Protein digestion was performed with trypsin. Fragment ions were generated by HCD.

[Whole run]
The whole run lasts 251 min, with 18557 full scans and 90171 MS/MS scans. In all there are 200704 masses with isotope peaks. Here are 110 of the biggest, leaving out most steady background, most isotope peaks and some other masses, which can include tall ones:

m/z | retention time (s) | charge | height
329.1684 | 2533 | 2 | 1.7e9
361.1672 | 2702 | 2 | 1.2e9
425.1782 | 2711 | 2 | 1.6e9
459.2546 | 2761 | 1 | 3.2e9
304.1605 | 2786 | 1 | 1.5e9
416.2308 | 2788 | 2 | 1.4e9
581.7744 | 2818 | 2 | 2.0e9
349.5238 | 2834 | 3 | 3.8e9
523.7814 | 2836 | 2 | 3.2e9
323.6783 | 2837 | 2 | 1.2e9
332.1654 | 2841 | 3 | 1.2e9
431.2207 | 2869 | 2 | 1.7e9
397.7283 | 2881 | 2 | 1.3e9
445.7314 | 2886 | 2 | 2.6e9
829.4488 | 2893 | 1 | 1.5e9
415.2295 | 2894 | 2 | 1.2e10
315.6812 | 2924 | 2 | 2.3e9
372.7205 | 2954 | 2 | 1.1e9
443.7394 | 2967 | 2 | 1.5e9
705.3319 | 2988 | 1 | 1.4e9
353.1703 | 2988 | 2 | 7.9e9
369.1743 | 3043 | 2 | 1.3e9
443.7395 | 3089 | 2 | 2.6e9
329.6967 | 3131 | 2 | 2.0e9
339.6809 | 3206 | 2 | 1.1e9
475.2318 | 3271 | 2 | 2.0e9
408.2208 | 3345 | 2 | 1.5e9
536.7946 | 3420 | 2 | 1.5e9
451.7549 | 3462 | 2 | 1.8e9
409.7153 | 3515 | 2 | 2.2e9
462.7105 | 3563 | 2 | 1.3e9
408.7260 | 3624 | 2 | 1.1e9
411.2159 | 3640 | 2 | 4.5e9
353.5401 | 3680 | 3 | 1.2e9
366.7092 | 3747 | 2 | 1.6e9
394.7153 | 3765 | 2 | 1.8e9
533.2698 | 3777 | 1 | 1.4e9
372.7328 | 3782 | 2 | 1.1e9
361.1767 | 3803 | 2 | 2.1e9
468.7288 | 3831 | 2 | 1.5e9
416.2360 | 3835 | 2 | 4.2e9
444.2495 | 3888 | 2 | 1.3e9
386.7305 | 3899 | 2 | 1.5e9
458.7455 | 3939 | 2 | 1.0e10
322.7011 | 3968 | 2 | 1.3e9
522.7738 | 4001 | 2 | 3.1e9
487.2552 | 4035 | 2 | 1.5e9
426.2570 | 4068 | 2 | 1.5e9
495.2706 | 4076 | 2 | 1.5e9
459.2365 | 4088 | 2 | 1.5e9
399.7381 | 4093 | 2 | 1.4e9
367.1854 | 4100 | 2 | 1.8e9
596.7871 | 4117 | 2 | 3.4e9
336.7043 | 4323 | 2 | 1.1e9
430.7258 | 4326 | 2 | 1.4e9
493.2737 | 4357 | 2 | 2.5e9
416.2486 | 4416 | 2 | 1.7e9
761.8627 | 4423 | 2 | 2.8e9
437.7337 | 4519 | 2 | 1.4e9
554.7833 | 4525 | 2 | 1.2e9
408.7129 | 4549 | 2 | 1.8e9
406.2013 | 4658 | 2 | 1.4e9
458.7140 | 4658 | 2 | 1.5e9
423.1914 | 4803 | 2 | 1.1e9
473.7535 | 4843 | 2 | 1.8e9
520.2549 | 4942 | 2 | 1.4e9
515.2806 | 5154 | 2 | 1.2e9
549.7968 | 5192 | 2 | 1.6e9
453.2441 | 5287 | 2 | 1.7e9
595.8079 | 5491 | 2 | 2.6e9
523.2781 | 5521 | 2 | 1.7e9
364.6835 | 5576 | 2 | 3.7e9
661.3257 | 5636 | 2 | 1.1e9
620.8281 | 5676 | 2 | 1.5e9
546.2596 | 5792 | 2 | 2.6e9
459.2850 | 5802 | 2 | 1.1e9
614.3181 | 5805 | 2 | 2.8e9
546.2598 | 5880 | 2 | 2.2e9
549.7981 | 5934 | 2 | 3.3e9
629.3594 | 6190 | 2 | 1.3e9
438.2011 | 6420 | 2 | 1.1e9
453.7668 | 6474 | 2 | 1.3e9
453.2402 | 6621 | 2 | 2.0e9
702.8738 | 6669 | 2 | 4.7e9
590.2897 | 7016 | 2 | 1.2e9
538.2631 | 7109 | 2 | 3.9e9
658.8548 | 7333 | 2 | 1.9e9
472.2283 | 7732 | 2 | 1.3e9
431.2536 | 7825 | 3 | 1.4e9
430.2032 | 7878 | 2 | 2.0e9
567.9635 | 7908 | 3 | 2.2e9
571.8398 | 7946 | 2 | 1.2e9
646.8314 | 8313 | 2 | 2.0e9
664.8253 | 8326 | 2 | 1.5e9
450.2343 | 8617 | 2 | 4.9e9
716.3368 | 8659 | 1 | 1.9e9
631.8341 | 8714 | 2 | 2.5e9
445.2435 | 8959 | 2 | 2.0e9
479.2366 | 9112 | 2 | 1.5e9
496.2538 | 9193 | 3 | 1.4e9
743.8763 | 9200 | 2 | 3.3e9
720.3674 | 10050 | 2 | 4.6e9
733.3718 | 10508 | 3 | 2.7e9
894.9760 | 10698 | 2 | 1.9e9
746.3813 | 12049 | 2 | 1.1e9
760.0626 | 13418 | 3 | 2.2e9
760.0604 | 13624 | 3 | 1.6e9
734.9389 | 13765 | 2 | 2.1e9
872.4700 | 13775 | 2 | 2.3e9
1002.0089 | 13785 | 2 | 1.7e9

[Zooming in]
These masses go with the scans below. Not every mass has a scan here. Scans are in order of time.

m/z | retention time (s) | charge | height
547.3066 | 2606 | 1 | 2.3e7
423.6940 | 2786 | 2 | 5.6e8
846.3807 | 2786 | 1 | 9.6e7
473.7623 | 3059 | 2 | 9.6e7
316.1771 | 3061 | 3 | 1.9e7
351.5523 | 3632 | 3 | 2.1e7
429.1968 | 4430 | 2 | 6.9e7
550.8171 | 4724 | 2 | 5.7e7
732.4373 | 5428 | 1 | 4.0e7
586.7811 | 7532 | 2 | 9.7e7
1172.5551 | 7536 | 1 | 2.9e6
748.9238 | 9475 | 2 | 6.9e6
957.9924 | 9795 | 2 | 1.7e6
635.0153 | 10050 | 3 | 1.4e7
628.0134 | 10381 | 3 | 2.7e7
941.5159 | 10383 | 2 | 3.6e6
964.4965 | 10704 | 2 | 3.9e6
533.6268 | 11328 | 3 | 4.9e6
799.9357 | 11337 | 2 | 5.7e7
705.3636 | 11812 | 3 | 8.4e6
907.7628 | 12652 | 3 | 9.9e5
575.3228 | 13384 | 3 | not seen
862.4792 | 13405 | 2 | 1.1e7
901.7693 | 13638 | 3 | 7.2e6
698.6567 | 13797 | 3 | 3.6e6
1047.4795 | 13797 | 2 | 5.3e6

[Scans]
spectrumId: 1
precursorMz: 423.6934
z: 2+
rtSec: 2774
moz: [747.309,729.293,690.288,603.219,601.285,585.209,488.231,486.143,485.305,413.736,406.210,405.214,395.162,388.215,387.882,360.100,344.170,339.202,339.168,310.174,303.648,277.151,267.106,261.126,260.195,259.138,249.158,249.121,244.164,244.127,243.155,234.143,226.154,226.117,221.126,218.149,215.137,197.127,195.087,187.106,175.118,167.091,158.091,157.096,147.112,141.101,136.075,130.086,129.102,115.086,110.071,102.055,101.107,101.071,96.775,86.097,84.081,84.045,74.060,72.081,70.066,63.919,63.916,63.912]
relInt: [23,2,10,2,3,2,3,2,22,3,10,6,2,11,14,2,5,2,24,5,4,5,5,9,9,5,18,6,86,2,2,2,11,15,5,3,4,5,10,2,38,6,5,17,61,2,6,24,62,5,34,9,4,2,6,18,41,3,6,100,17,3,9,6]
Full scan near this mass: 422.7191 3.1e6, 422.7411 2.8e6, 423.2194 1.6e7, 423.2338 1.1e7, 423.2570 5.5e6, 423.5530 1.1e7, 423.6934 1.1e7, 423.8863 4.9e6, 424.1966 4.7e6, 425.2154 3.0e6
Identified fragments: 147.112 -> y_1 +K; 244.164 -> y_2 +P; 488.231 -> y_4 +ED; 690.288 -> y_6 +SD; 747.309 -> y_7 +G; 157.096 -> b_2 +VG; 244.127 -> b_3 +S; 603.219 -> b_6 +DED; 130.086 -> y_1-NH3; 226.154 -> y_2-H2O; 729.293 -> y_7-H2O; 226.117 -> b_3-H2O; 585.209 -> b_6-H2O; 129.102 -> a_2; 360.100 -> internal DED; 70.066 -> immonium P; 72.081 -> immonium V; 84.045 -> immonium E-H2O; 84.081 -> immonium K-NH3; 101.107 -> immonium K; 102.055 -> immonium E
Sequences that fit:
1. VGSDEDPK (secure)

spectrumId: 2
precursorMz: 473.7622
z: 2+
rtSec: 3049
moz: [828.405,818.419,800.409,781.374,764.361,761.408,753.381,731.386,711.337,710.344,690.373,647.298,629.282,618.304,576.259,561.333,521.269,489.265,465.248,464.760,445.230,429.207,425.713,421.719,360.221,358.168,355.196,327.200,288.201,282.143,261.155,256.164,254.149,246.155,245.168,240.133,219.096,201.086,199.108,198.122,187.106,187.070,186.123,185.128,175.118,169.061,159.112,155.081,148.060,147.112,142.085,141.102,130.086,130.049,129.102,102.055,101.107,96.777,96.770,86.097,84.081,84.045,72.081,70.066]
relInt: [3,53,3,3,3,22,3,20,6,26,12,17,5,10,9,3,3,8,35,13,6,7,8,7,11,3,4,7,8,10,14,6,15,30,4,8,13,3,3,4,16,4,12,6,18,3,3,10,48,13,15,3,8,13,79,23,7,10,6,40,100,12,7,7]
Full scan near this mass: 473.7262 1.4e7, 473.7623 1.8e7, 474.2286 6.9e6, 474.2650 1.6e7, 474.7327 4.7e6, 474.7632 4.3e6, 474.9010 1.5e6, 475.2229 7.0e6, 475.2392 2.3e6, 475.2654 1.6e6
Identified fragments: 147.112 -> y_1 +K; 261.155 -> y_3 +GG; 360.221 -> y_4 +V; 489.265 -> y_5 +E; 618.304 -> y_6 +E; 731.386 -> y_7 +I; 818.419 -> y_8 +S; 800.409 -> b_8; 129.102 -> y_1-H2O; 130.086 -> y_1-NH3; 186.123 -> y_2-H2O; 187.106 -> y_2-NH3; 198.122 -> b_2-H2O; 199.108 -> b_2-NH3; 101.107 -> a_1; 464.760 -> parent-H2O 2+; 465.248 -> parent-NH3 2+; 72.081 -> immonium V; 84.045 -> immonium E-H2O; 84.081 -> immonium K-NH3; 86.097 -> immonium L/I; 102.055 -> immonium E
Sequences that fit:
1. KSIEEVGGK (secure)

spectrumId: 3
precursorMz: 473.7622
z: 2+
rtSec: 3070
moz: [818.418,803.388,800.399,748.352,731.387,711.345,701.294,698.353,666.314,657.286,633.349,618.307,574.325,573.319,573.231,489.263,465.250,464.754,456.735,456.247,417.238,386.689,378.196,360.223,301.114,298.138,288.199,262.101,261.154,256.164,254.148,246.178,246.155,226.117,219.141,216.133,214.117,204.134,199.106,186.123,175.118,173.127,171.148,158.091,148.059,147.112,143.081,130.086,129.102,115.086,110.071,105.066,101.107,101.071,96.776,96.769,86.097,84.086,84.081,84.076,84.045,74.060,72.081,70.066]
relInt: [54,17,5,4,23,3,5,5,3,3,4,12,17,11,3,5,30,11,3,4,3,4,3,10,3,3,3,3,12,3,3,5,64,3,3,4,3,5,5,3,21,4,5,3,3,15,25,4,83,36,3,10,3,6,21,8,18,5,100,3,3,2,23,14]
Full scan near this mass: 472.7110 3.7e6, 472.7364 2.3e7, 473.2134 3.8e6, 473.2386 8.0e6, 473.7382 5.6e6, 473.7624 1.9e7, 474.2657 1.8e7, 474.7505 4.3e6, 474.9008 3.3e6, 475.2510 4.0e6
The same precursor as scan 2 and at about the same time. Shared peaks include scan 2's b_8, y_1, y_3, y_4, y_5, y_6, y_7 and y_8.
Identified fragments: 147.112 -> y_1 +K; 204.134 -> y_2 +G; 261.154 -> y_3 +G; 360.223 -> y_4 +V; 489.263 -> y_5 +E; 618.307 -> y_6 +E; 731.387 -> y_7 +I; 818.418 -> y_8 +S; 216.133 -> b_2 +KS; 800.399 -> b_8; 129.102 -> y_1-H2O; 130.086 -> y_1-NH3; 186.123 -> y_2-H2O; 199.106 -> b_2-NH3; 101.107 -> a_1; 464.754 -> parent-H2O 2+; 465.250 -> parent-NH3 2+; 214.117 -> internal VGG; 72.081 -> immonium V; 84.045 -> immonium E-H2O; 84.081 -> immonium K-NH3; 86.097 -> immonium L/I
Sequences that fit:
1. KSIEEVGGK (secure)

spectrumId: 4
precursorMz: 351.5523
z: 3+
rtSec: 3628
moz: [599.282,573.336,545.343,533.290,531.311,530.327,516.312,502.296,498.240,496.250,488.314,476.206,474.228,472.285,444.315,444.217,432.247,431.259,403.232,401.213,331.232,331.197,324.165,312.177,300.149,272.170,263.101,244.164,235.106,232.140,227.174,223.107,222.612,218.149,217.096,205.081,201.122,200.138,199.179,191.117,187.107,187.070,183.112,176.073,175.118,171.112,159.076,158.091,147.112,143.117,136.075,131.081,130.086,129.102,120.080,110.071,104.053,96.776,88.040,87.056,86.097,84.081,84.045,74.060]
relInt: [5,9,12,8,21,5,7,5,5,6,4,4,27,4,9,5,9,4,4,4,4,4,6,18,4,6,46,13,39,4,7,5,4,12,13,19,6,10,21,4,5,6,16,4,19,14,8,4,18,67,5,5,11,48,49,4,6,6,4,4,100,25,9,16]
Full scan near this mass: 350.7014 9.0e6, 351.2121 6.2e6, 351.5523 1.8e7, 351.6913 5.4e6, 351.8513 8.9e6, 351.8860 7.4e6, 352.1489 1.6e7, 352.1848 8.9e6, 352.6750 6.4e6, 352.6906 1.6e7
Identified fragments: 147.112 -> y_1 +K; 74.060 -> y_1 2+; 218.149 -> y_2 +A; 331.232 -> y_3 +L; 444.315 -> y_4 +L; 496.250 -> b_4; 129.102 -> y_1-H2O; 130.086 -> y_1-NH3; 200.138 -> y_2-H2O; 201.122 -> y_2-NH3; 331.197 -> a_3; 84.045 -> immonium E-H2O; 84.081 -> immonium K-NH3; 86.097 -> immonium L/I; 110.071 -> immonium H
Sequences that fit:
1. TKEHILLAK (favoured)

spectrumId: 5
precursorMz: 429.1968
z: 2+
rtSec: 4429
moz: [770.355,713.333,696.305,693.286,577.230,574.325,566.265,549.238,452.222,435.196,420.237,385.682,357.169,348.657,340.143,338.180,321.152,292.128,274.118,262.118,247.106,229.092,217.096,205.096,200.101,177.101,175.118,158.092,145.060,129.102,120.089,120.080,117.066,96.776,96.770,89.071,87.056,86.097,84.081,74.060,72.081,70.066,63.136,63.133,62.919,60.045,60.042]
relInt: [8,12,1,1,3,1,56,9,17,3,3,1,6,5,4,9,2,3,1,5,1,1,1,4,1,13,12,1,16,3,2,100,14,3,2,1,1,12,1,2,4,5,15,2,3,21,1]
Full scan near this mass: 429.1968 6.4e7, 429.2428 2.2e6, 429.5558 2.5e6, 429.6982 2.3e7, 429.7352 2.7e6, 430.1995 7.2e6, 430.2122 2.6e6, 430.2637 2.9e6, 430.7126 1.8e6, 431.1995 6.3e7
Identified fragments: 175.118 -> y_1 +R; 338.180 -> y_2 +Y; 452.222 -> y_3 +N; 566.265 -> y_4 +N; 713.333 -> y_5 +F; 357.169 -> y_5 2+; 770.355 -> y_6 +G; 385.682 -> y_6 2+; 145.060 -> b_2 +SG; 292.128 -> b_3 +F; 158.092 -> y_1-NH3; 321.152 -> y_2-NH3; 435.196 -> y_3-NH3; 549.238 -> y_4-NH3; 696.305 -> y_5-NH3; 348.657 -> y_5-NH3 2+; 274.118 -> b_3-H2O; 60.045 -> a_1; 117.066 -> a_2; 177.101 -> internal GF-CO; 205.096 -> internal GF; 229.092 -> internal NN; 262.118 -> internal FN; 87.056 -> immonium N; 120.080 -> immonium F
Sequences that fit:
1. SGFNNYR (secure)

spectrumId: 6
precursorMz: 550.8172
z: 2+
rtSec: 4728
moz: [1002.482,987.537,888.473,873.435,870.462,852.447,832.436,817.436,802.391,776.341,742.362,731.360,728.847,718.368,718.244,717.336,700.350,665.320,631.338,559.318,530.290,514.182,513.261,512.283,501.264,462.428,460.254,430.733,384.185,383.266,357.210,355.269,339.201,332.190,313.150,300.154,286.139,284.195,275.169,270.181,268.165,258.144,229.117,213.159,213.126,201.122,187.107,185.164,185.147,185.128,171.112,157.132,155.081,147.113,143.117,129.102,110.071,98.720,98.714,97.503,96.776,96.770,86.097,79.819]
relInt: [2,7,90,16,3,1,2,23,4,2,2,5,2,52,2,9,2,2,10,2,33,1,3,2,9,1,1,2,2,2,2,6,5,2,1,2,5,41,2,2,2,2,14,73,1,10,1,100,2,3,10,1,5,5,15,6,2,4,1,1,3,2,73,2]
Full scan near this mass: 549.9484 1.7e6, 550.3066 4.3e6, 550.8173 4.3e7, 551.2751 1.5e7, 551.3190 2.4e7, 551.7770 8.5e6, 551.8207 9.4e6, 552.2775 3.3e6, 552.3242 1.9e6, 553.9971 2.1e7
Identified fragments: 147.113 -> y_1 +K; 332.190 -> y_3 +NA; 530.290 -> y_5 +PT; 631.338 -> y_6 +T; 718.368 -> y_7 +S; 817.436 -> y_8 +V; 888.473 -> y_9 +A; 987.537 -> y_10 +V; 213.159 -> b_2 +IV; 284.195 -> b_3 +A; 383.266 -> b_4 +V; 129.102 -> y_1-H2O; 201.122 -> y_2-NH3; 512.283 -> y_5-H2O; 513.261 -> y_5-NH3; 870.462 -> y_9-H2O; 185.164 -> a_2; 355.269 -> a_4; 143.117 -> internal VA-CO; 171.112 -> internal VA; 187.107 -> internal VS; 258.144 -> internal AVS; 270.181 -> internal VAV; 286.139 -> internal STP; 300.154 -> internal TPT; 313.150 -> internal PTN; 357.210 -> internal VAVS; 384.185 -> internal PTNA; 86.097 -> immonium L/I
Sequences that fit:
1. IVAVSTPTNAK (secure)

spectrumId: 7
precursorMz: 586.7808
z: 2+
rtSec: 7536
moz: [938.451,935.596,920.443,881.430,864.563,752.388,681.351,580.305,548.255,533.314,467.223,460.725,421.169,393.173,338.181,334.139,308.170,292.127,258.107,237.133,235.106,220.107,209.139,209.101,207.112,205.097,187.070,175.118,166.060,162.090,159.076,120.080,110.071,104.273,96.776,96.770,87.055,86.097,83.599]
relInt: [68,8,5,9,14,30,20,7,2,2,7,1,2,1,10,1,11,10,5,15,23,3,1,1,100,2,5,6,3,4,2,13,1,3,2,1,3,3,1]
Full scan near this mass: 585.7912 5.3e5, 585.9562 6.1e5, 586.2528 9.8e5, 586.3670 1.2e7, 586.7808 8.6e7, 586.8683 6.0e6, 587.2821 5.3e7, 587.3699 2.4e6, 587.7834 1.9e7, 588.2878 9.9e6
Identified fragments: 175.118 -> y_1 +R; 338.181 -> y_2 +Y; 467.223 -> y_3 +E; 580.305 -> y_4 +I; 681.351 -> y_5 +T; 752.388 -> y_6 +A; 881.430 -> y_7 +E; 938.451 -> y_8 +G; 235.106 -> b_2 +SF; 292.127 -> b_3 +G; 421.169 -> b_4 +E; 920.443 -> y_8-H2O; 460.725 -> y_8-H2O 2+; 207.112 -> a_2; 393.173 -> a_4; 159.076 -> internal GE-CO; 187.070 -> internal GE; 205.097 -> internal FG; 258.107 -> internal GEA; 334.139 -> internal FGE; 86.097 -> immonium L/I; 120.080 -> immonium F
Sequences that fit:
1. SFGEATIEYR (secure)

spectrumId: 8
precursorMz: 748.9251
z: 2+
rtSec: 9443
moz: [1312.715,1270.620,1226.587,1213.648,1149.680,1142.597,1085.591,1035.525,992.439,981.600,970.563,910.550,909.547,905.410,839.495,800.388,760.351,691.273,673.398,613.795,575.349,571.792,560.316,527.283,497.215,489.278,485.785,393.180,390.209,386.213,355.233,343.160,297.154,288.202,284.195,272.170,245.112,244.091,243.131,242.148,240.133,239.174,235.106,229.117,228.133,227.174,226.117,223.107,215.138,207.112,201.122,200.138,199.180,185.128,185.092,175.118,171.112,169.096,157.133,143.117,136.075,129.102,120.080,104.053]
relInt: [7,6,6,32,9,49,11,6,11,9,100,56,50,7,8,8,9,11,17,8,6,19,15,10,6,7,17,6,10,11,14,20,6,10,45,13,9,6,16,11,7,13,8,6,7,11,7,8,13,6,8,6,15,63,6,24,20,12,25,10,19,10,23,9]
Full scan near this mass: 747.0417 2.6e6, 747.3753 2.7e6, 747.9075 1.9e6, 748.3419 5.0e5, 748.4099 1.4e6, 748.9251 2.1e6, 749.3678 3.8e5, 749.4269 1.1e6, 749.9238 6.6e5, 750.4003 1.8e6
Identified fragments: 175.118 -> y_1 +R; 390.209 -> y_3 +NT; 489.278 -> y_4 +V; 560.316 -> y_5 +A; 673.398 -> y_6 +L; 970.563 -> y_9 +PSI; 485.785 -> y_9 2+; 1085.591 -> y_10 +D; 1213.648 -> y_12 +AG; 171.112 -> b_2 +AV; 284.195 -> b_3 +I; 355.233 -> b_4 +A; 527.283 -> b_6 +GD; 143.117 -> a_2; 242.148 -> internal IAG; 244.091 -> internal AGD
Sequences that fit:
1. AVIAGDPSILAVNTR (secure)

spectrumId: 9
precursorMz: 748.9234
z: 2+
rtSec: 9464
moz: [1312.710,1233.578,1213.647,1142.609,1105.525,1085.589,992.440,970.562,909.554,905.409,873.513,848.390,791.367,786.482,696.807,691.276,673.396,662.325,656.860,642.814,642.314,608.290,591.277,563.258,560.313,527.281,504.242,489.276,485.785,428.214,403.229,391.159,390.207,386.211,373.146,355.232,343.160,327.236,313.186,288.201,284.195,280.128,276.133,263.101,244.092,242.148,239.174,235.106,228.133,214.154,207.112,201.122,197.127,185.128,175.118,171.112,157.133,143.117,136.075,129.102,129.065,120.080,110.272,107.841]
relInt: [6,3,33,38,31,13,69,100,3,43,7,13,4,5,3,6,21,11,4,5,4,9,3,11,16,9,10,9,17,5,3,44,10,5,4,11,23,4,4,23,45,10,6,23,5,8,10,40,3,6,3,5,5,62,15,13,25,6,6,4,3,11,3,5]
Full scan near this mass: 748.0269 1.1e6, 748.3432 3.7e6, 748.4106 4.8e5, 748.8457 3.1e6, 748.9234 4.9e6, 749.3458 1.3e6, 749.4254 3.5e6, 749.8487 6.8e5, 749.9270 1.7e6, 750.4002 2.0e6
The same precursor as scan 8 and at about the same time. The peaks in common include scan 8's y_3, y_4, y_5, y_6, y_9, y_9 2+, y_10 and y_12.
Identified fragments: 175.118 -> y_1 +R; 390.207 -> y_3 +NT; 489.276 -> y_4 +V; 560.313 -> y_5 +A; 673.396 -> y_6 +L; 786.482 -> y_7 +I; 873.513 -> y_8 +S; 970.562 -> y_9 +P; 485.785 -> y_9 2+; 1085.589 -> y_10 +D; 1142.609 -> y_11 +G; 1213.647 -> y_12 +A; 171.112 -> b_2 +AV; 284.195 -> b_3 +I; 355.232 -> b_4 +A; 527.281 -> b_6 +GD; 143.117 -> a_2; 327.236 -> a_4; 242.148 -> internal IAG; 244.092 -> internal AGD
Sequences that fit:
1. AVIAGDPSILAVNTR (secure)

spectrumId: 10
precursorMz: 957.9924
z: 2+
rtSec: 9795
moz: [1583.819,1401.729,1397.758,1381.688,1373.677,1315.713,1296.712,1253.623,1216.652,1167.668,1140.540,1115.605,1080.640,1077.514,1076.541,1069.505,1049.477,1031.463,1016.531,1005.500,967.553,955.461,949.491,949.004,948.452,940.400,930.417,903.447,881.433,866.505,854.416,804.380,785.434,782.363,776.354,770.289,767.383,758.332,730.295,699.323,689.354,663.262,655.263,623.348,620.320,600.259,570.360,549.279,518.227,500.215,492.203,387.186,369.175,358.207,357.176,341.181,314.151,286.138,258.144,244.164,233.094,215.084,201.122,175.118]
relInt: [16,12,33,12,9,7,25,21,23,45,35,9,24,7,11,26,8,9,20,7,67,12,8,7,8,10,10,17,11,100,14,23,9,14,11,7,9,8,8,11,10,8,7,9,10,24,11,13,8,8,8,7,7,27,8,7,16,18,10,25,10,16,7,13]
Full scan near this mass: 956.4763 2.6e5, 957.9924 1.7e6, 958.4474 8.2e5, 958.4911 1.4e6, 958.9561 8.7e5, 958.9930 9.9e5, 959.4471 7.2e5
Identified fragments: 244.164 -> y_2 +PK; 358.207 -> y_3 +N; 570.360 -> y_5 +LV; 866.505 -> y_8 +PAQ; 967.553 -> y_9 +T; 1080.640 -> y_10 +L; 1167.668 -> y_11 +S; 1296.712 -> y_12 +E; 1397.758 -> y_13 +T; 1583.819 -> y_15 +GE; 233.094 -> b_2 +MT; 518.227 -> b_5 +VGE; 1049.477 -> b_10; 341.181 -> y_3-NH3; 215.084 -> b_2-H2O; 314.151 -> b_3-H2O; 500.215 -> b_5-H2O; 930.417 -> b_9-H2O; 1031.463 -> b_10-H2O; 201.122 -> internal TV; 258.144 -> internal TVG; 286.138 -> internal VGE; 387.186 -> internal TVGE; 623.348 -> internal PAQLVN
Sequences that fit:
1. MTVGETESLTPAQLVNPK (secure)

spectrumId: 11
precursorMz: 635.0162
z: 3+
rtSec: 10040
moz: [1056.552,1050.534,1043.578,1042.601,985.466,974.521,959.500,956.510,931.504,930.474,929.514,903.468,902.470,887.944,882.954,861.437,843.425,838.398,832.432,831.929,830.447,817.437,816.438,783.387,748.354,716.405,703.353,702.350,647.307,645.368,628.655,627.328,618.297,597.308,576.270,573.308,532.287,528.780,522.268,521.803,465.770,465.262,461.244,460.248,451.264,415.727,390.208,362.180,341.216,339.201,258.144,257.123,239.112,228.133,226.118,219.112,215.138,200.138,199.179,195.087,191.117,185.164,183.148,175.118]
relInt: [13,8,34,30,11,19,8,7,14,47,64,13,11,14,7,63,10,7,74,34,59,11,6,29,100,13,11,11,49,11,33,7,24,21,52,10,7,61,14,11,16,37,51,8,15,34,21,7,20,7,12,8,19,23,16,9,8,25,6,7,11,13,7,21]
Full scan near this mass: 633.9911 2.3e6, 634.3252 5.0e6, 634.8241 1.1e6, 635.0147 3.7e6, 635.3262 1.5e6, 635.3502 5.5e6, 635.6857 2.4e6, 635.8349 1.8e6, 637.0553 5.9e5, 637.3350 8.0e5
Identified fragments: 175.118 -> y_1 +R; 390.208 -> y_4 +GTG; 461.244 -> y_5 +A; 576.270 -> y_6 +D; 647.307 -> y_7 +A; 748.354 -> y_8 +T; 861.437 -> y_9 +L; 974.521 -> y_10 +L; 532.287 -> b_5; 645.368 -> b_6 +L; 716.405 -> b_7 +A; 830.447 -> b_8 +N; 415.727 -> b_8 2+; 929.514 -> b_9 +V; 465.262 -> b_9 2+; 1042.601 -> b_10 +L; 521.803 -> b_10 2+; 843.425 -> y_9-H2O; 956.510 -> y_10-H2O; 528.780 -> y_11-NH3 2+; 215.138 -> internal LT; 239.112 -> internal TH
Sequences that fit:
1. PTHPVLANVLLTADAGTGR (secure)

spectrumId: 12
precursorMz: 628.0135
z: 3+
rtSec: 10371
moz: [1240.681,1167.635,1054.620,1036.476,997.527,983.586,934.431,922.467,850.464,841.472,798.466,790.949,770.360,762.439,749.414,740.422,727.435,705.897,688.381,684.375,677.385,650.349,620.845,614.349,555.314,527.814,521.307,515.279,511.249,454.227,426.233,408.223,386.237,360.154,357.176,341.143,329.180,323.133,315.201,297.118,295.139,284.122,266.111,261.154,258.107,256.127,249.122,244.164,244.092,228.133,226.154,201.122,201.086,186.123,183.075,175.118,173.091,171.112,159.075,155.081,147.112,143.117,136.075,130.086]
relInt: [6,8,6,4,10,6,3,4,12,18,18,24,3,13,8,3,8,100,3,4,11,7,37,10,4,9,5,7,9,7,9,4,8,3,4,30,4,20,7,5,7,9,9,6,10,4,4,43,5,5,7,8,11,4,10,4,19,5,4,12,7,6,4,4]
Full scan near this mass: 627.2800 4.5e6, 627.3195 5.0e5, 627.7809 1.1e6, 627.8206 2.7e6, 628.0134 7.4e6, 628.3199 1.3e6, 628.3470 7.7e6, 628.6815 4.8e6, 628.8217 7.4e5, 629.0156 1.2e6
Identified fragments: 147.112 -> y_1 +K; 244.164 -> y_2 +P; 315.201 -> y_3 +A; 386.237 -> y_4 +A; 515.279 -> y_5 +E; 614.349 -> y_6 +V; 727.435 -> y_7 +L; 798.466 -> y_8 +A; 983.586 -> y_9 +K[Carbamidomethyl]; 1054.620 -> y_10 +A; 527.814 -> y_10 2+; 1240.681 -> y_12 +GE; 620.845 -> y_12 2+; 677.385 -> y_13 2+ +L; 705.897 -> y_14 2+ +G; 762.439 -> y_15 2+ +L; 790.949 -> y_16 2+ +G; 841.472 -> y_17 2+ +T; 201.086 -> b_2 +EA; 684.375 -> b_14 2+; 130.086 -> y_1-NH3; 226.154 -> y_2-H2O; 183.075 -> b_2-H2O; 284.122 -> b_3-H2O; 341.143 -> b_4-H2O; 454.227 -> b_5-H2O; 511.249 -> b_6-H2O; 173.091 -> a_2; 143.117 -> internal GL-CO; 159.075 -> internal TG; 171.112 -> internal GL; 228.133 -> internal GLG; 258.107 -> internal GEA; 329.180 -> internal TGLG; 357.176 -> internal GLGE
Sequences that fit:
1. EATGLGLGEAK[Carbamidomethyl]ALVEAAPK (probable)

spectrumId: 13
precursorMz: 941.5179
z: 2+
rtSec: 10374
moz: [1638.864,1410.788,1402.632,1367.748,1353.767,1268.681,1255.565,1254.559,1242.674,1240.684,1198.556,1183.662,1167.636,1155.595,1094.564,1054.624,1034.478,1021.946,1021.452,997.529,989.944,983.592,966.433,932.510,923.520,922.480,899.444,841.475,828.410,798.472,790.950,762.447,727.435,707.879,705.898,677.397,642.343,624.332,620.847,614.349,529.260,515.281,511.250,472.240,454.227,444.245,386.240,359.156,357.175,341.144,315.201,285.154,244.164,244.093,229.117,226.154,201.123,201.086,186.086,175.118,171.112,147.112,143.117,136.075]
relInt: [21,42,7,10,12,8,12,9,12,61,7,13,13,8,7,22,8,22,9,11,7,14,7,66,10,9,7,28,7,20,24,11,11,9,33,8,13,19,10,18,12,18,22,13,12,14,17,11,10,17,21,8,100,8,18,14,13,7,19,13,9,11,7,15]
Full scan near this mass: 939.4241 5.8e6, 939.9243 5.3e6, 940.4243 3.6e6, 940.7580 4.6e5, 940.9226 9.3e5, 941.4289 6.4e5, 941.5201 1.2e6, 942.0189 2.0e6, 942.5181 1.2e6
Same neutral mass as scan 12, at another charge and at about the same time. Recurring here: scan 12's y_9, y_10, y_12, y_12 2+, y_14 2+, y_15 2+, y_16 2+ and y_17 2+.
Identified fragments: 147.112 -> y_1 +K; 244.164 -> y_2 +P; 315.201 -> y_3 +A; 386.240 -> y_4 +A; 515.281 -> y_5 +E; 614.349 -> y_6 +V; 727.435 -> y_7 +L; 798.472 -> y_8 +A; 983.592 -> y_9 +K[Carbamidomethyl]; 1054.624 -> y_10 +A; 1183.662 -> y_11 +E; 1240.684 -> y_12 +G; 620.847 -> y_12 2+; 1353.767 -> y_13 +L; 1410.788 -> y_14 +G; 705.898 -> y_14 2+; 762.447 -> y_15 2+ +L; 790.950 -> y_16 2+ +G; 841.475 -> y_17 2+ +T; 201.086 -> b_2 +EA; 359.156 -> b_4 +TG; 472.240 -> b_5 +L; 529.260 -> b_6 +G; 642.343 -> b_7 +L; 828.410 -> b_9 +GE; 899.444 -> b_10 +A; 1155.595 -> b_12 +K[Carbamidomethyl]A; 1268.681 -> b_13 +L; 1367.748 -> b_14 +V; 1638.864 -> b_17 +EAA; 226.154 -> y_2-H2O; 341.144 -> b_4-H2O; 454.227 -> b_5-H2O; 511.250 -> b_6-H2O; 624.332 -> b_7-H2O; 444.245 -> a_5; 932.510 -> parent-H2O 2+; 143.117 -> internal GL-CO; 171.112 -> internal GL; 201.123 -> internal VE-CO; 229.117 -> internal VE; 357.175 -> internal GLGE
Sequences that fit:
1. EATGLGLGEAK[Carbamidomethyl]ALVEAAPK (probable)

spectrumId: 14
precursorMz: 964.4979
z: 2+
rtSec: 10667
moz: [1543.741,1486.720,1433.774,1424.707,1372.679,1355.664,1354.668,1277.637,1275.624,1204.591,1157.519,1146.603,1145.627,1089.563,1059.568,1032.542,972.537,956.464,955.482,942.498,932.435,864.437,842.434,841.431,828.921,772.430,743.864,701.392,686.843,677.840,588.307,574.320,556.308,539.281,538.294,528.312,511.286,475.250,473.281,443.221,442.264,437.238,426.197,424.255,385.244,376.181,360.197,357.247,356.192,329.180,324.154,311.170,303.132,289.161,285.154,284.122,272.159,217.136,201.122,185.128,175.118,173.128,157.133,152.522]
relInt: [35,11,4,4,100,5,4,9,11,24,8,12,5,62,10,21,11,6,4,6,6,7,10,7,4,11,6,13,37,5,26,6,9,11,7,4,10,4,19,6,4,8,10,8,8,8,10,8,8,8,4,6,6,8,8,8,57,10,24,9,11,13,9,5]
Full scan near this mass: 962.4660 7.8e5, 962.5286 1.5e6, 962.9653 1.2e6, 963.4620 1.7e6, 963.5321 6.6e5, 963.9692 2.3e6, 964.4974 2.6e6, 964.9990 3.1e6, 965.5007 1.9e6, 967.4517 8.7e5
Identified fragments: 175.118 -> y_1 +R; 289.161 -> y_2 +N; 360.197 -> y_3 +A; 473.281 -> y_4 +I; 588.307 -> y_5 +D; 701.392 -> y_6 +I; 772.430 -> y_7 +A; 1032.542 -> y_9 +PY; 1089.563 -> y_10 +G; 1204.591 -> y_11 +D; 1275.624 -> y_12 +A; 1372.679 -> y_13 +P; 686.843 -> y_13 2+; 1486.720 -> y_14 +N; 743.864 -> y_14 2+; 1543.741 -> y_15 +G; 828.921 -> y_16 2+ +I; 864.437 -> y_17 2+ +A; 201.122 -> b_2 +SI; 272.159 -> b_3 +A; 385.244 -> b_4 +I; 442.264 -> b_5 +G; 556.308 -> b_6 +N; 1354.668 -> y_13-H2O; 1355.664 -> y_13-NH3; 677.840 -> y_13-H2O 2+; 424.255 -> b_5-H2O; 538.294 -> b_6-H2O; 539.281 -> b_6-NH3; 173.128 -> a_2; 357.247 -> a_4; 528.312 -> a_6; 955.482 -> parent-H2O 2+; 157.133 -> internal IA-CO; 185.128 -> internal IA; 284.122 -> internal PAD; 285.154 -> internal IGN; 356.192 -> internal AIGN
Sequences that fit:
1. SIAIGNPADGPYAIDIANR (secure)

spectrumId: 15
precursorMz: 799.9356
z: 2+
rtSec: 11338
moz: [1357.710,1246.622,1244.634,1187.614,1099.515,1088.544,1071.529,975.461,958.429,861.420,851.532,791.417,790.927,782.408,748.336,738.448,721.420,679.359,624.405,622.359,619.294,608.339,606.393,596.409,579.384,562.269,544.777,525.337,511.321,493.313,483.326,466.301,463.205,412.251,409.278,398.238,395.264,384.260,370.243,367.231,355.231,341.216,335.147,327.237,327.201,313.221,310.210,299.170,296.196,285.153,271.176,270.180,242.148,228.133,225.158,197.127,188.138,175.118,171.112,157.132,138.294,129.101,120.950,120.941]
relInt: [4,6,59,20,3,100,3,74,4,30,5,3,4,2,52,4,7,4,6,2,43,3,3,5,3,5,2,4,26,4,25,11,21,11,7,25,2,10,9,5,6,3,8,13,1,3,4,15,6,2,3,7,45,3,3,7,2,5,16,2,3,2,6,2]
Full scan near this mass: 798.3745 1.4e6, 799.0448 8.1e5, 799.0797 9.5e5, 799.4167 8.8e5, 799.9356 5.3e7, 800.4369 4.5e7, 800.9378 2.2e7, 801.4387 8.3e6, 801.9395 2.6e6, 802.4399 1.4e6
Identified fragments: 175.118 -> y_1 +R; 335.147 -> y_2 +C[Carbamidomethyl]; 463.205 -> y_3 +Q; 562.269 -> y_4 +V; 619.294 -> y_5 +G; 748.336 -> y_6 +E; 861.420 -> y_7 +L; 975.461 -> y_8 +N; 1088.544 -> y_9 +L; 544.777 -> y_9 2+; 1187.614 -> y_10 +V; 1244.634 -> y_11 +G; 1357.710 -> y_12 +L; 679.359 -> y_12 2+; 171.112 -> b_2 +LG; 242.148 -> b_3 +A; 355.231 -> b_4 +L; 412.251 -> b_5 +G; 511.321 -> b_6 +V; 624.405 -> b_7 +L; 738.448 -> b_8 +N; 851.532 -> b_9 +L; 958.429 -> y_8-NH3; 493.313 -> b_6-H2O; 606.393 -> b_7-H2O; 721.420 -> b_8-NH3; 327.237 -> a_4; 384.260 -> a_5; 483.326 -> a_6; 596.409 -> a_7; 790.927 -> parent-H2O 2+; 791.417 -> parent-NH3 2+; 228.133 -> internal LN; 270.180 -> internal LGV; 285.153 -> internal GVQ; 299.170 -> internal GALG; 327.201 -> internal VLN; 341.216 -> internal LNL
Sequences that fit:
1. LGALGVLNLEGVQC[Carbamidomethyl]R (secure)

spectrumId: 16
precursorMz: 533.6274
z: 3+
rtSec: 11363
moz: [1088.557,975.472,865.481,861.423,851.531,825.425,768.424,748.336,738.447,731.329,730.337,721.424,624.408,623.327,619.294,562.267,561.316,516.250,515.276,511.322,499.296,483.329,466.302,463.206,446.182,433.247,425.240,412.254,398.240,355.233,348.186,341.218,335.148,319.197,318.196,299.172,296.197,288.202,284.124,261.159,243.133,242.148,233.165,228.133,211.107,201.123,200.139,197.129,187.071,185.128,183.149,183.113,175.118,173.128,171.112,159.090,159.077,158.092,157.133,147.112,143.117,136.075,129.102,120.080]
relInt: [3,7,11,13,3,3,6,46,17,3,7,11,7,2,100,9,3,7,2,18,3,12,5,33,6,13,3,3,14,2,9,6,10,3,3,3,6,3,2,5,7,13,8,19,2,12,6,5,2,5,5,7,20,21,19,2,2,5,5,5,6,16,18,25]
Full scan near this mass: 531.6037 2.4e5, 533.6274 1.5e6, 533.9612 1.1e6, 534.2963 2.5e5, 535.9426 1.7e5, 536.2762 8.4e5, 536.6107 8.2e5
Same neutral mass as scan 15, at another charge and at about the same time. Shared peaks include that scan's y_2, y_3, y_4, y_5, y_6, y_7, y_8 and y_9.
Identified fragments: 175.118 -> y_1 +R; 335.148 -> y_2 +C[Carbamidomethyl]; 463.206 -> y_3 +Q; 562.267 -> y_4 +V; 619.294 -> y_5 +G; 748.336 -> y_6 +E; 861.423 -> y_7 +L; 975.472 -> y_8 +N; 1088.557 -> y_9 +L; 171.112 -> b_2 +LG; 242.148 -> b_3 +A; 355.233 -> b_4 +L; 412.254 -> b_5 +G; 511.322 -> b_6 +V; 624.408 -> b_7 +L; 738.447 -> b_8 +N; 851.531 -> b_9 +L; 158.092 -> y_1-NH3; 446.182 -> y_3-NH3; 721.424 -> b_8-NH3; 143.117 -> a_2; 483.329 -> a_6; 157.133 -> internal AL-CO; 159.077 -> internal EG-CO; 185.128 -> internal AL; 187.071 -> internal EG; 200.139 -> internal LN-CO; 228.133 -> internal LN; 243.133 -> internal LE; 299.172 -> internal GALG; 341.218 -> internal LNL
Sequences that fit:
1. LGALGVLNLEGVQC[Carbamidomethyl]R (secure)

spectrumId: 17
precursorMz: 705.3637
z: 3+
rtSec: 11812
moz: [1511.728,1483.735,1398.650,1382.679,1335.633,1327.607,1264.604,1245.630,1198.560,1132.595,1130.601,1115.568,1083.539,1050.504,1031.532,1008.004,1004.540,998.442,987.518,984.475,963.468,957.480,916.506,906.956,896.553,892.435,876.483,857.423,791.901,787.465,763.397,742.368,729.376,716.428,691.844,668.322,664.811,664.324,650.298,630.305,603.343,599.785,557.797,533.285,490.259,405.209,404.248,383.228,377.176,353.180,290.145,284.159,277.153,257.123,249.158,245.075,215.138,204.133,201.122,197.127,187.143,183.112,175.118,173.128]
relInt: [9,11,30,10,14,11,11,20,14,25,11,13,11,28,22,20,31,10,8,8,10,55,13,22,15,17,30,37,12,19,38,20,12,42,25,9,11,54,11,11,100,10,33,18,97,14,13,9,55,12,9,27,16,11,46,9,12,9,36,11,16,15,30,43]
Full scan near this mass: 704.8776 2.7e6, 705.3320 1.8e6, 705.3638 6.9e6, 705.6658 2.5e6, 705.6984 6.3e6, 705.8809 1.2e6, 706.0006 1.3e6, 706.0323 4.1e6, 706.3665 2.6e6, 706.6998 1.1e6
Identified fragments: 175.118 -> y_1 +R; 290.145 -> y_2 +D; 377.176 -> y_3 +S; 490.259 -> y_4 +L; 603.343 -> y_5 +L; 716.428 -> y_6 +L; 787.465 -> y_7 +A; 916.506 -> y_8 +E; 1031.532 -> y_9 +D; 1130.601 -> y_10 +V; 1245.630 -> y_11 +D; 1382.679 -> y_12 +H; 691.844 -> y_12 2+; 1483.735 -> y_13 +T; 742.368 -> y_13 2+; 791.901 -> y_14 2+ +V; 957.480 -> y_17 2+ +ALM[Oxidation]; 1008.004 -> y_18 2+ +T; 201.122 -> b_2 +VT; 984.475 -> b_9; 1083.539 -> b_10 +V; 1198.560 -> b_11 +D; 599.785 -> b_11 2+; 1327.607 -> b_12 +E; 1398.650 -> b_13 +A; 1511.728 -> b_14 +L; 183.112 -> b_2-H2O; 173.128 -> a_2; 245.075 -> internal DE
Sequences that fit:
1. VTALM[Oxidation]VTHDVDEALLLSDR (secure)
Another precursor seems to contribute: YLQQLVMESLGK, charge 2, m/z 704.88; its peaks: 204.133 -> y_2; 277.153 -> b_2; 404.248 -> y_4; 405.209 -> b_3; 763.397 -> y_7; 876.483 -> y_8; 1004.540 -> y_9; 1132.595 -> y_10

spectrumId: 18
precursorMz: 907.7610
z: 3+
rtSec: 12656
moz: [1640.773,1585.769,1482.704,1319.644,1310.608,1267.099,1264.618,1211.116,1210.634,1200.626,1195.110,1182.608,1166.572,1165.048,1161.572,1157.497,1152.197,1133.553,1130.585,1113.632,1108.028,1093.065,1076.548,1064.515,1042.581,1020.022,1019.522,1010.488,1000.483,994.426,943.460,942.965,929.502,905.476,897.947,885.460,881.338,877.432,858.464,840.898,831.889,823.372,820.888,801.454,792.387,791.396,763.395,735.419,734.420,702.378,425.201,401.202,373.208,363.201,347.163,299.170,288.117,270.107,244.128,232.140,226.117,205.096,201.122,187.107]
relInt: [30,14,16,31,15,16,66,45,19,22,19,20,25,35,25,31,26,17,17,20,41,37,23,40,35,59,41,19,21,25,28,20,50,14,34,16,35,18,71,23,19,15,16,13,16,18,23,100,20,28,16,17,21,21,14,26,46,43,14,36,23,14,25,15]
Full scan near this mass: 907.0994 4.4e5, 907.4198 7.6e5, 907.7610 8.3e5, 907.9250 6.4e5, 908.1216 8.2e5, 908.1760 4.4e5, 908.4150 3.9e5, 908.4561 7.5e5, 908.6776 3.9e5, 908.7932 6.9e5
Identified fragments: 792.387 -> y_6; 905.476 -> y_7 +L; 1264.618 -> y_10 +PFD; 885.460 -> y_14 2+; 942.965 -> y_15 2+ +D; 1000.483 -> y_16 2+ +D; 1064.515 -> y_18 2+ +GA; 1108.028 -> y_19 2+ +S; 1165.048 -> y_20 2+ +N; 1267.099 -> y_22 2+ +GF; 1310.608 -> y_23 2+ +S; 187.107 -> b_2 +VS; 244.128 -> b_3 +G; 1200.626 -> y_10-CH4SO; 226.117 -> b_3-H2O; 943.460 -> y_15 2+ iso1
Sequences that fit:
1. VSGFNSGADDYLTKPFDLEELM[Oxidation]VR isolated at M+2 (favoured)
2. VSGFN[Deamidated]SGADDYLTKPFDLEELM[Oxidation]VR isolated at M+1 (outside chance)
Either deamidation, or the instrument picked a heavier isotope.

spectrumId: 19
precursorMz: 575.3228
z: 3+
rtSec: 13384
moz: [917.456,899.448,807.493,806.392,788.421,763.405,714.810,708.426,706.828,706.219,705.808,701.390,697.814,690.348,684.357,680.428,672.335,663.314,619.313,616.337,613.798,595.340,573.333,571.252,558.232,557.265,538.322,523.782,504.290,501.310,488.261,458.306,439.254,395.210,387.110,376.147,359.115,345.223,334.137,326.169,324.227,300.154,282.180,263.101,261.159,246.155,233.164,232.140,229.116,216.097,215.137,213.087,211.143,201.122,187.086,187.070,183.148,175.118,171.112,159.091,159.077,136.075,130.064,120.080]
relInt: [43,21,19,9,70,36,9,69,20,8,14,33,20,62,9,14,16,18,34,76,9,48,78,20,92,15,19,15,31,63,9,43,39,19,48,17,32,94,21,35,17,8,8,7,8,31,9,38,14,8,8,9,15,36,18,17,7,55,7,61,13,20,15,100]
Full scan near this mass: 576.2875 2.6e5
Identified fragments: 175.118 -> y_1 +R; 246.155 -> y_2 +A; 345.223 -> y_3 +V; 458.306 -> y_4 +L; 573.333 -> y_5 +D; 701.390 -> y_6 +Q; 788.421 -> y_7 +S; 917.456 -> y_8 +E; 213.087 -> b_2 +DP; 326.169 -> b_3 +I; 439.254 -> b_4 +L; 538.322 -> b_5 +V; 595.340 -> b_6 +G; 708.426 -> b_7 +I; 807.493 -> b_8 +V; 899.448 -> y_8-H2O; 680.428 -> a_7; 324.227 -> internal PIL
Sequences that fit:
1. DPILVGIVESQDLVAR (secure)

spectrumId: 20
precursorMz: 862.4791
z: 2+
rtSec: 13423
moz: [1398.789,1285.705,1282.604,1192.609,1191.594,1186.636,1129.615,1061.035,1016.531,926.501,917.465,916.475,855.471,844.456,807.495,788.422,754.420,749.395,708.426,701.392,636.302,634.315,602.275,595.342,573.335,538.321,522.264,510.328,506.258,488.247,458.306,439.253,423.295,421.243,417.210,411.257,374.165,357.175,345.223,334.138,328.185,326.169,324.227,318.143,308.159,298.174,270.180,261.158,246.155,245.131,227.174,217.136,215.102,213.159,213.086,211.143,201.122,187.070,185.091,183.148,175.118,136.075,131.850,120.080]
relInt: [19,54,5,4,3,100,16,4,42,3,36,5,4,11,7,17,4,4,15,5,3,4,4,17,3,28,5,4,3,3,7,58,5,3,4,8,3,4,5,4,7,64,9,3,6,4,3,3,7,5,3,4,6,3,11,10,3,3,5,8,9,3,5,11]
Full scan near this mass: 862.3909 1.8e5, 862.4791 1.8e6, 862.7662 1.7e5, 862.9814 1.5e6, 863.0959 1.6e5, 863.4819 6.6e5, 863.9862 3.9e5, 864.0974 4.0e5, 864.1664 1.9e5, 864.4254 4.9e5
The same neutral mass as scan 19, in a different charge state. Recurring here: scan 19's y_1, y_2, y_3, y_4, y_5, y_6, y_7 and y_8.
Identified fragments: 175.118 -> y_1 +R; 246.155 -> y_2 +A; 345.223 -> y_3 +V; 458.306 -> y_4 +L; 573.335 -> y_5 +D; 701.392 -> y_6 +Q; 788.422 -> y_7 +S; 917.465 -> y_8 +E; 1016.531 -> y_9 +V; 1129.615 -> y_10 +I; 1186.636 -> y_11 +G; 1285.705 -> y_12 +V; 1398.789 -> y_13 +L; 213.086 -> b_2 +DP; 326.169 -> b_3 +I; 439.253 -> b_4 +L; 538.321 -> b_5 +V; 595.342 -> b_6 +G; 708.426 -> b_7 +I; 807.495 -> b_8 +V; 308.159 -> b_3-H2O; 421.243 -> b_4-H2O; 185.091 -> a_2; 298.174 -> a_3; 411.257 -> a_4; 510.328 -> a_5; 183.148 -> internal PI-CO; 211.143 -> internal PI; 213.159 -> internal LV; 227.174 -> internal IL; 270.180 -> internal LVG; 324.227 -> internal PIL; 328.185 -> internal DLV; 357.175 -> internal QDL; 423.295 -> internal PILV
Sequences that fit:
1. DPILVGIVESQDLVAR (secure)

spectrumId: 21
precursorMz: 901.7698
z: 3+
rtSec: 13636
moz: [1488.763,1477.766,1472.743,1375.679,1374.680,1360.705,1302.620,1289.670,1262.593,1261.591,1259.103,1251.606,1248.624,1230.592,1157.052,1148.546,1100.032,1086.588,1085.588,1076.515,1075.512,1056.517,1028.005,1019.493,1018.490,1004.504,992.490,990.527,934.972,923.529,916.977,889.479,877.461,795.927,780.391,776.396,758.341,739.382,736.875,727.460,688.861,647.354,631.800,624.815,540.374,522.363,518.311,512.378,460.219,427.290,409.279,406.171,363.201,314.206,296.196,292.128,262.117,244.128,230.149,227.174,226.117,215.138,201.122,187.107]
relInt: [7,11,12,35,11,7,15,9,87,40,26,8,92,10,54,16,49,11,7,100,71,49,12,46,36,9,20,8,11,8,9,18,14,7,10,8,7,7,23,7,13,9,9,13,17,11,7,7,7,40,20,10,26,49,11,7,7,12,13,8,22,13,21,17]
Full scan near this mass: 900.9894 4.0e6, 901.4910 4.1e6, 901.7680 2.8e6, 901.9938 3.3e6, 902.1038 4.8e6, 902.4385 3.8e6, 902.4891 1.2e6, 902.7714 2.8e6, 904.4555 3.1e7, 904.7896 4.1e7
Identified fragments: 518.311 -> y_4; 647.354 -> y_5 +E; 776.396 -> y_6 +E; 889.479 -> y_7 +L; 1004.504 -> y_8 +D; 1248.624 -> y_10 +PF; 624.815 -> y_10 2+; 688.861 -> y_11 2+ +K; 1477.766 -> y_12 +T; 739.382 -> y_12 2+; 795.927 -> y_13 2+ +L; 877.461 -> y_14 2+ +Y; 934.972 -> y_15 2+ +D; 992.490 -> y_16 2+ +D; 1028.005 -> y_17 2+ +A; 1056.517 -> y_18 2+ +G; 1100.032 -> y_19 2+ +S; 1157.052 -> y_20 2+ +N; 1230.592 -> y_21 2+ +F; 1259.103 -> y_22 2+ +G; 1302.620 -> y_23 2+ +S; 187.107 -> b_2 +VS; 244.128 -> b_3 +G; 1019.493 -> y_17-NH3 2+; 1148.546 -> y_20-NH3 2+; 226.117 -> b_3-H2O; 215.138 -> internal LT; 230.149 -> internal TK; 262.117 -> internal FN; 292.128 -> internal SGF; 406.171 -> internal SGFN
Sequences that fit:
1. VSGFNSGADDYLTKPFDLEELMVR (secure)

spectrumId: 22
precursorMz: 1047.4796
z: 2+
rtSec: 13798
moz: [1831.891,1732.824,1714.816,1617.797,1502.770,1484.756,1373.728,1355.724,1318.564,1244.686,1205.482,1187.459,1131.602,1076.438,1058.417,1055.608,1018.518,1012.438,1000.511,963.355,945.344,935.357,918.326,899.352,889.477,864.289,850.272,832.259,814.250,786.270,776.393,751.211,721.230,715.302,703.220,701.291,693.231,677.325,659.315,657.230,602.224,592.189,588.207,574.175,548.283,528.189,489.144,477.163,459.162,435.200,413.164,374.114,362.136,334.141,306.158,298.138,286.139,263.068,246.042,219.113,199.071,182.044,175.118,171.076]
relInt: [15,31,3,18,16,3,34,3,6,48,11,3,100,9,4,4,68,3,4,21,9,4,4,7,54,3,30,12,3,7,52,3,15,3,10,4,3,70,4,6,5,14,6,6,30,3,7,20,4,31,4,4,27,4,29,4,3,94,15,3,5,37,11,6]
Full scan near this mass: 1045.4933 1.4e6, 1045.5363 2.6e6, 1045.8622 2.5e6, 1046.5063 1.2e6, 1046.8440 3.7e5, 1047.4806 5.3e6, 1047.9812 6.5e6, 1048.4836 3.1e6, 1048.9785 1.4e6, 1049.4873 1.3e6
Identified fragments: 175.118 -> y_1 +R; 306.158 -> y_2 +M; 435.200 -> y_3 +E; 548.283 -> y_4 +L; 677.325 -> y_5 +E; 776.393 -> y_6 +V; 889.477 -> y_7 +L; 1018.518 -> y_8 +E; 1131.602 -> y_9 +L; 1244.686 -> y_10 +I; 1373.728 -> y_11 +E; 1502.770 -> y_12 +E; 1617.797 -> y_13 +D; 1732.824 -> y_14 +D; 1831.891 -> y_15 +V; 263.068 -> b_2 +DM[Oxidation]; 362.136 -> b_3 +V; 477.163 -> b_4 +D; 592.189 -> b_5 +D; 721.230 -> b_6 +E; 850.272 -> b_7 +E; 963.355 -> b_8 +I; 1076.438 -> b_9 +L; 1205.482 -> b_10 +E; 1318.564 -> b_11 +L; 659.315 -> y_5-H2O; 1000.511 -> y_8-H2O; 1355.724 -> y_11-H2O; 1484.756 -> y_12-H2O; 1714.816 -> y_14-H2O; 199.071 -> b_2-CH4SO; 298.138 -> b_3-CH4SO; 413.164 -> b_4-CH4SO; 528.189 -> b_5-CH4SO; 574.175 -> b_5-H2O; 657.230 -> b_6-CH4SO; 703.220 -> b_6-H2O; 786.270 -> b_7-CH4SO; 832.259 -> b_7-H2O; 945.344 -> b_8-H2O; 1012.438 -> b_9-CH4SO; 334.141 -> a_3; 693.231 -> a_6; 935.357 -> a_8; 489.144 -> internal DDEE
Sequences that fit:
1. DM[Oxidation]VDDEEILELVELEMR (secure)

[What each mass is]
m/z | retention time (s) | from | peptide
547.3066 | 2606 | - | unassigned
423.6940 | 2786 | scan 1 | VGSDEDPK
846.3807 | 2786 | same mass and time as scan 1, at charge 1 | VGSDEDPK
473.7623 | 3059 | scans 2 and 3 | KSIEEVGGK
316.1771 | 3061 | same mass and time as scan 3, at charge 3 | KSIEEVGGK
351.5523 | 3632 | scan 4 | TKEHILLAK (uncertain)
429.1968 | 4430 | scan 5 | SGFNNYR
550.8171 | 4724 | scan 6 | IVAVSTPTNAK
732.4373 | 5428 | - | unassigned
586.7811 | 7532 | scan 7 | SFGEATIEYR
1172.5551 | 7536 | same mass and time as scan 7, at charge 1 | SFGEATIEYR
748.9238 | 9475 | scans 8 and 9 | AVIAGDPSILAVNTR
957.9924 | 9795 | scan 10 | MTVGETESLTPAQLVNPK
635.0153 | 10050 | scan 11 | PTHPVLANVLLTADAGTGR
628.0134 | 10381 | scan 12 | EATGLGLGEAK[Carbamidomethyl]ALVEAAPK
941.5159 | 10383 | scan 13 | EATGLGLGEAK[Carbamidomethyl]ALVEAAPK
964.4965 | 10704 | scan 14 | SIAIGNPADGPYAIDIANR
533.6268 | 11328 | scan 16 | LGALGVLNLEGVQC[Carbamidomethyl]R
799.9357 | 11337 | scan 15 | LGALGVLNLEGVQC[Carbamidomethyl]R
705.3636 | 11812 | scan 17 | VTALM[Oxidation]VTHDVDEALLLSDR
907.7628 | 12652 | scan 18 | VSGFNSGADDYLTKPFDLEELM[Oxidation]VR isolated at M+2 (uncertain)
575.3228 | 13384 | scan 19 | DPILVGIVESQDLVAR
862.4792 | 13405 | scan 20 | DPILVGIVESQDLVAR
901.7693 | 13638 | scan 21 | VSGFNSGADDYLTKPFDLEELMVR
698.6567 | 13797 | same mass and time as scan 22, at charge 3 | DM[Oxidation]VDDEEILELVELEMR
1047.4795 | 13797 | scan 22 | DM[Oxidation]VDDEEILELVELEMR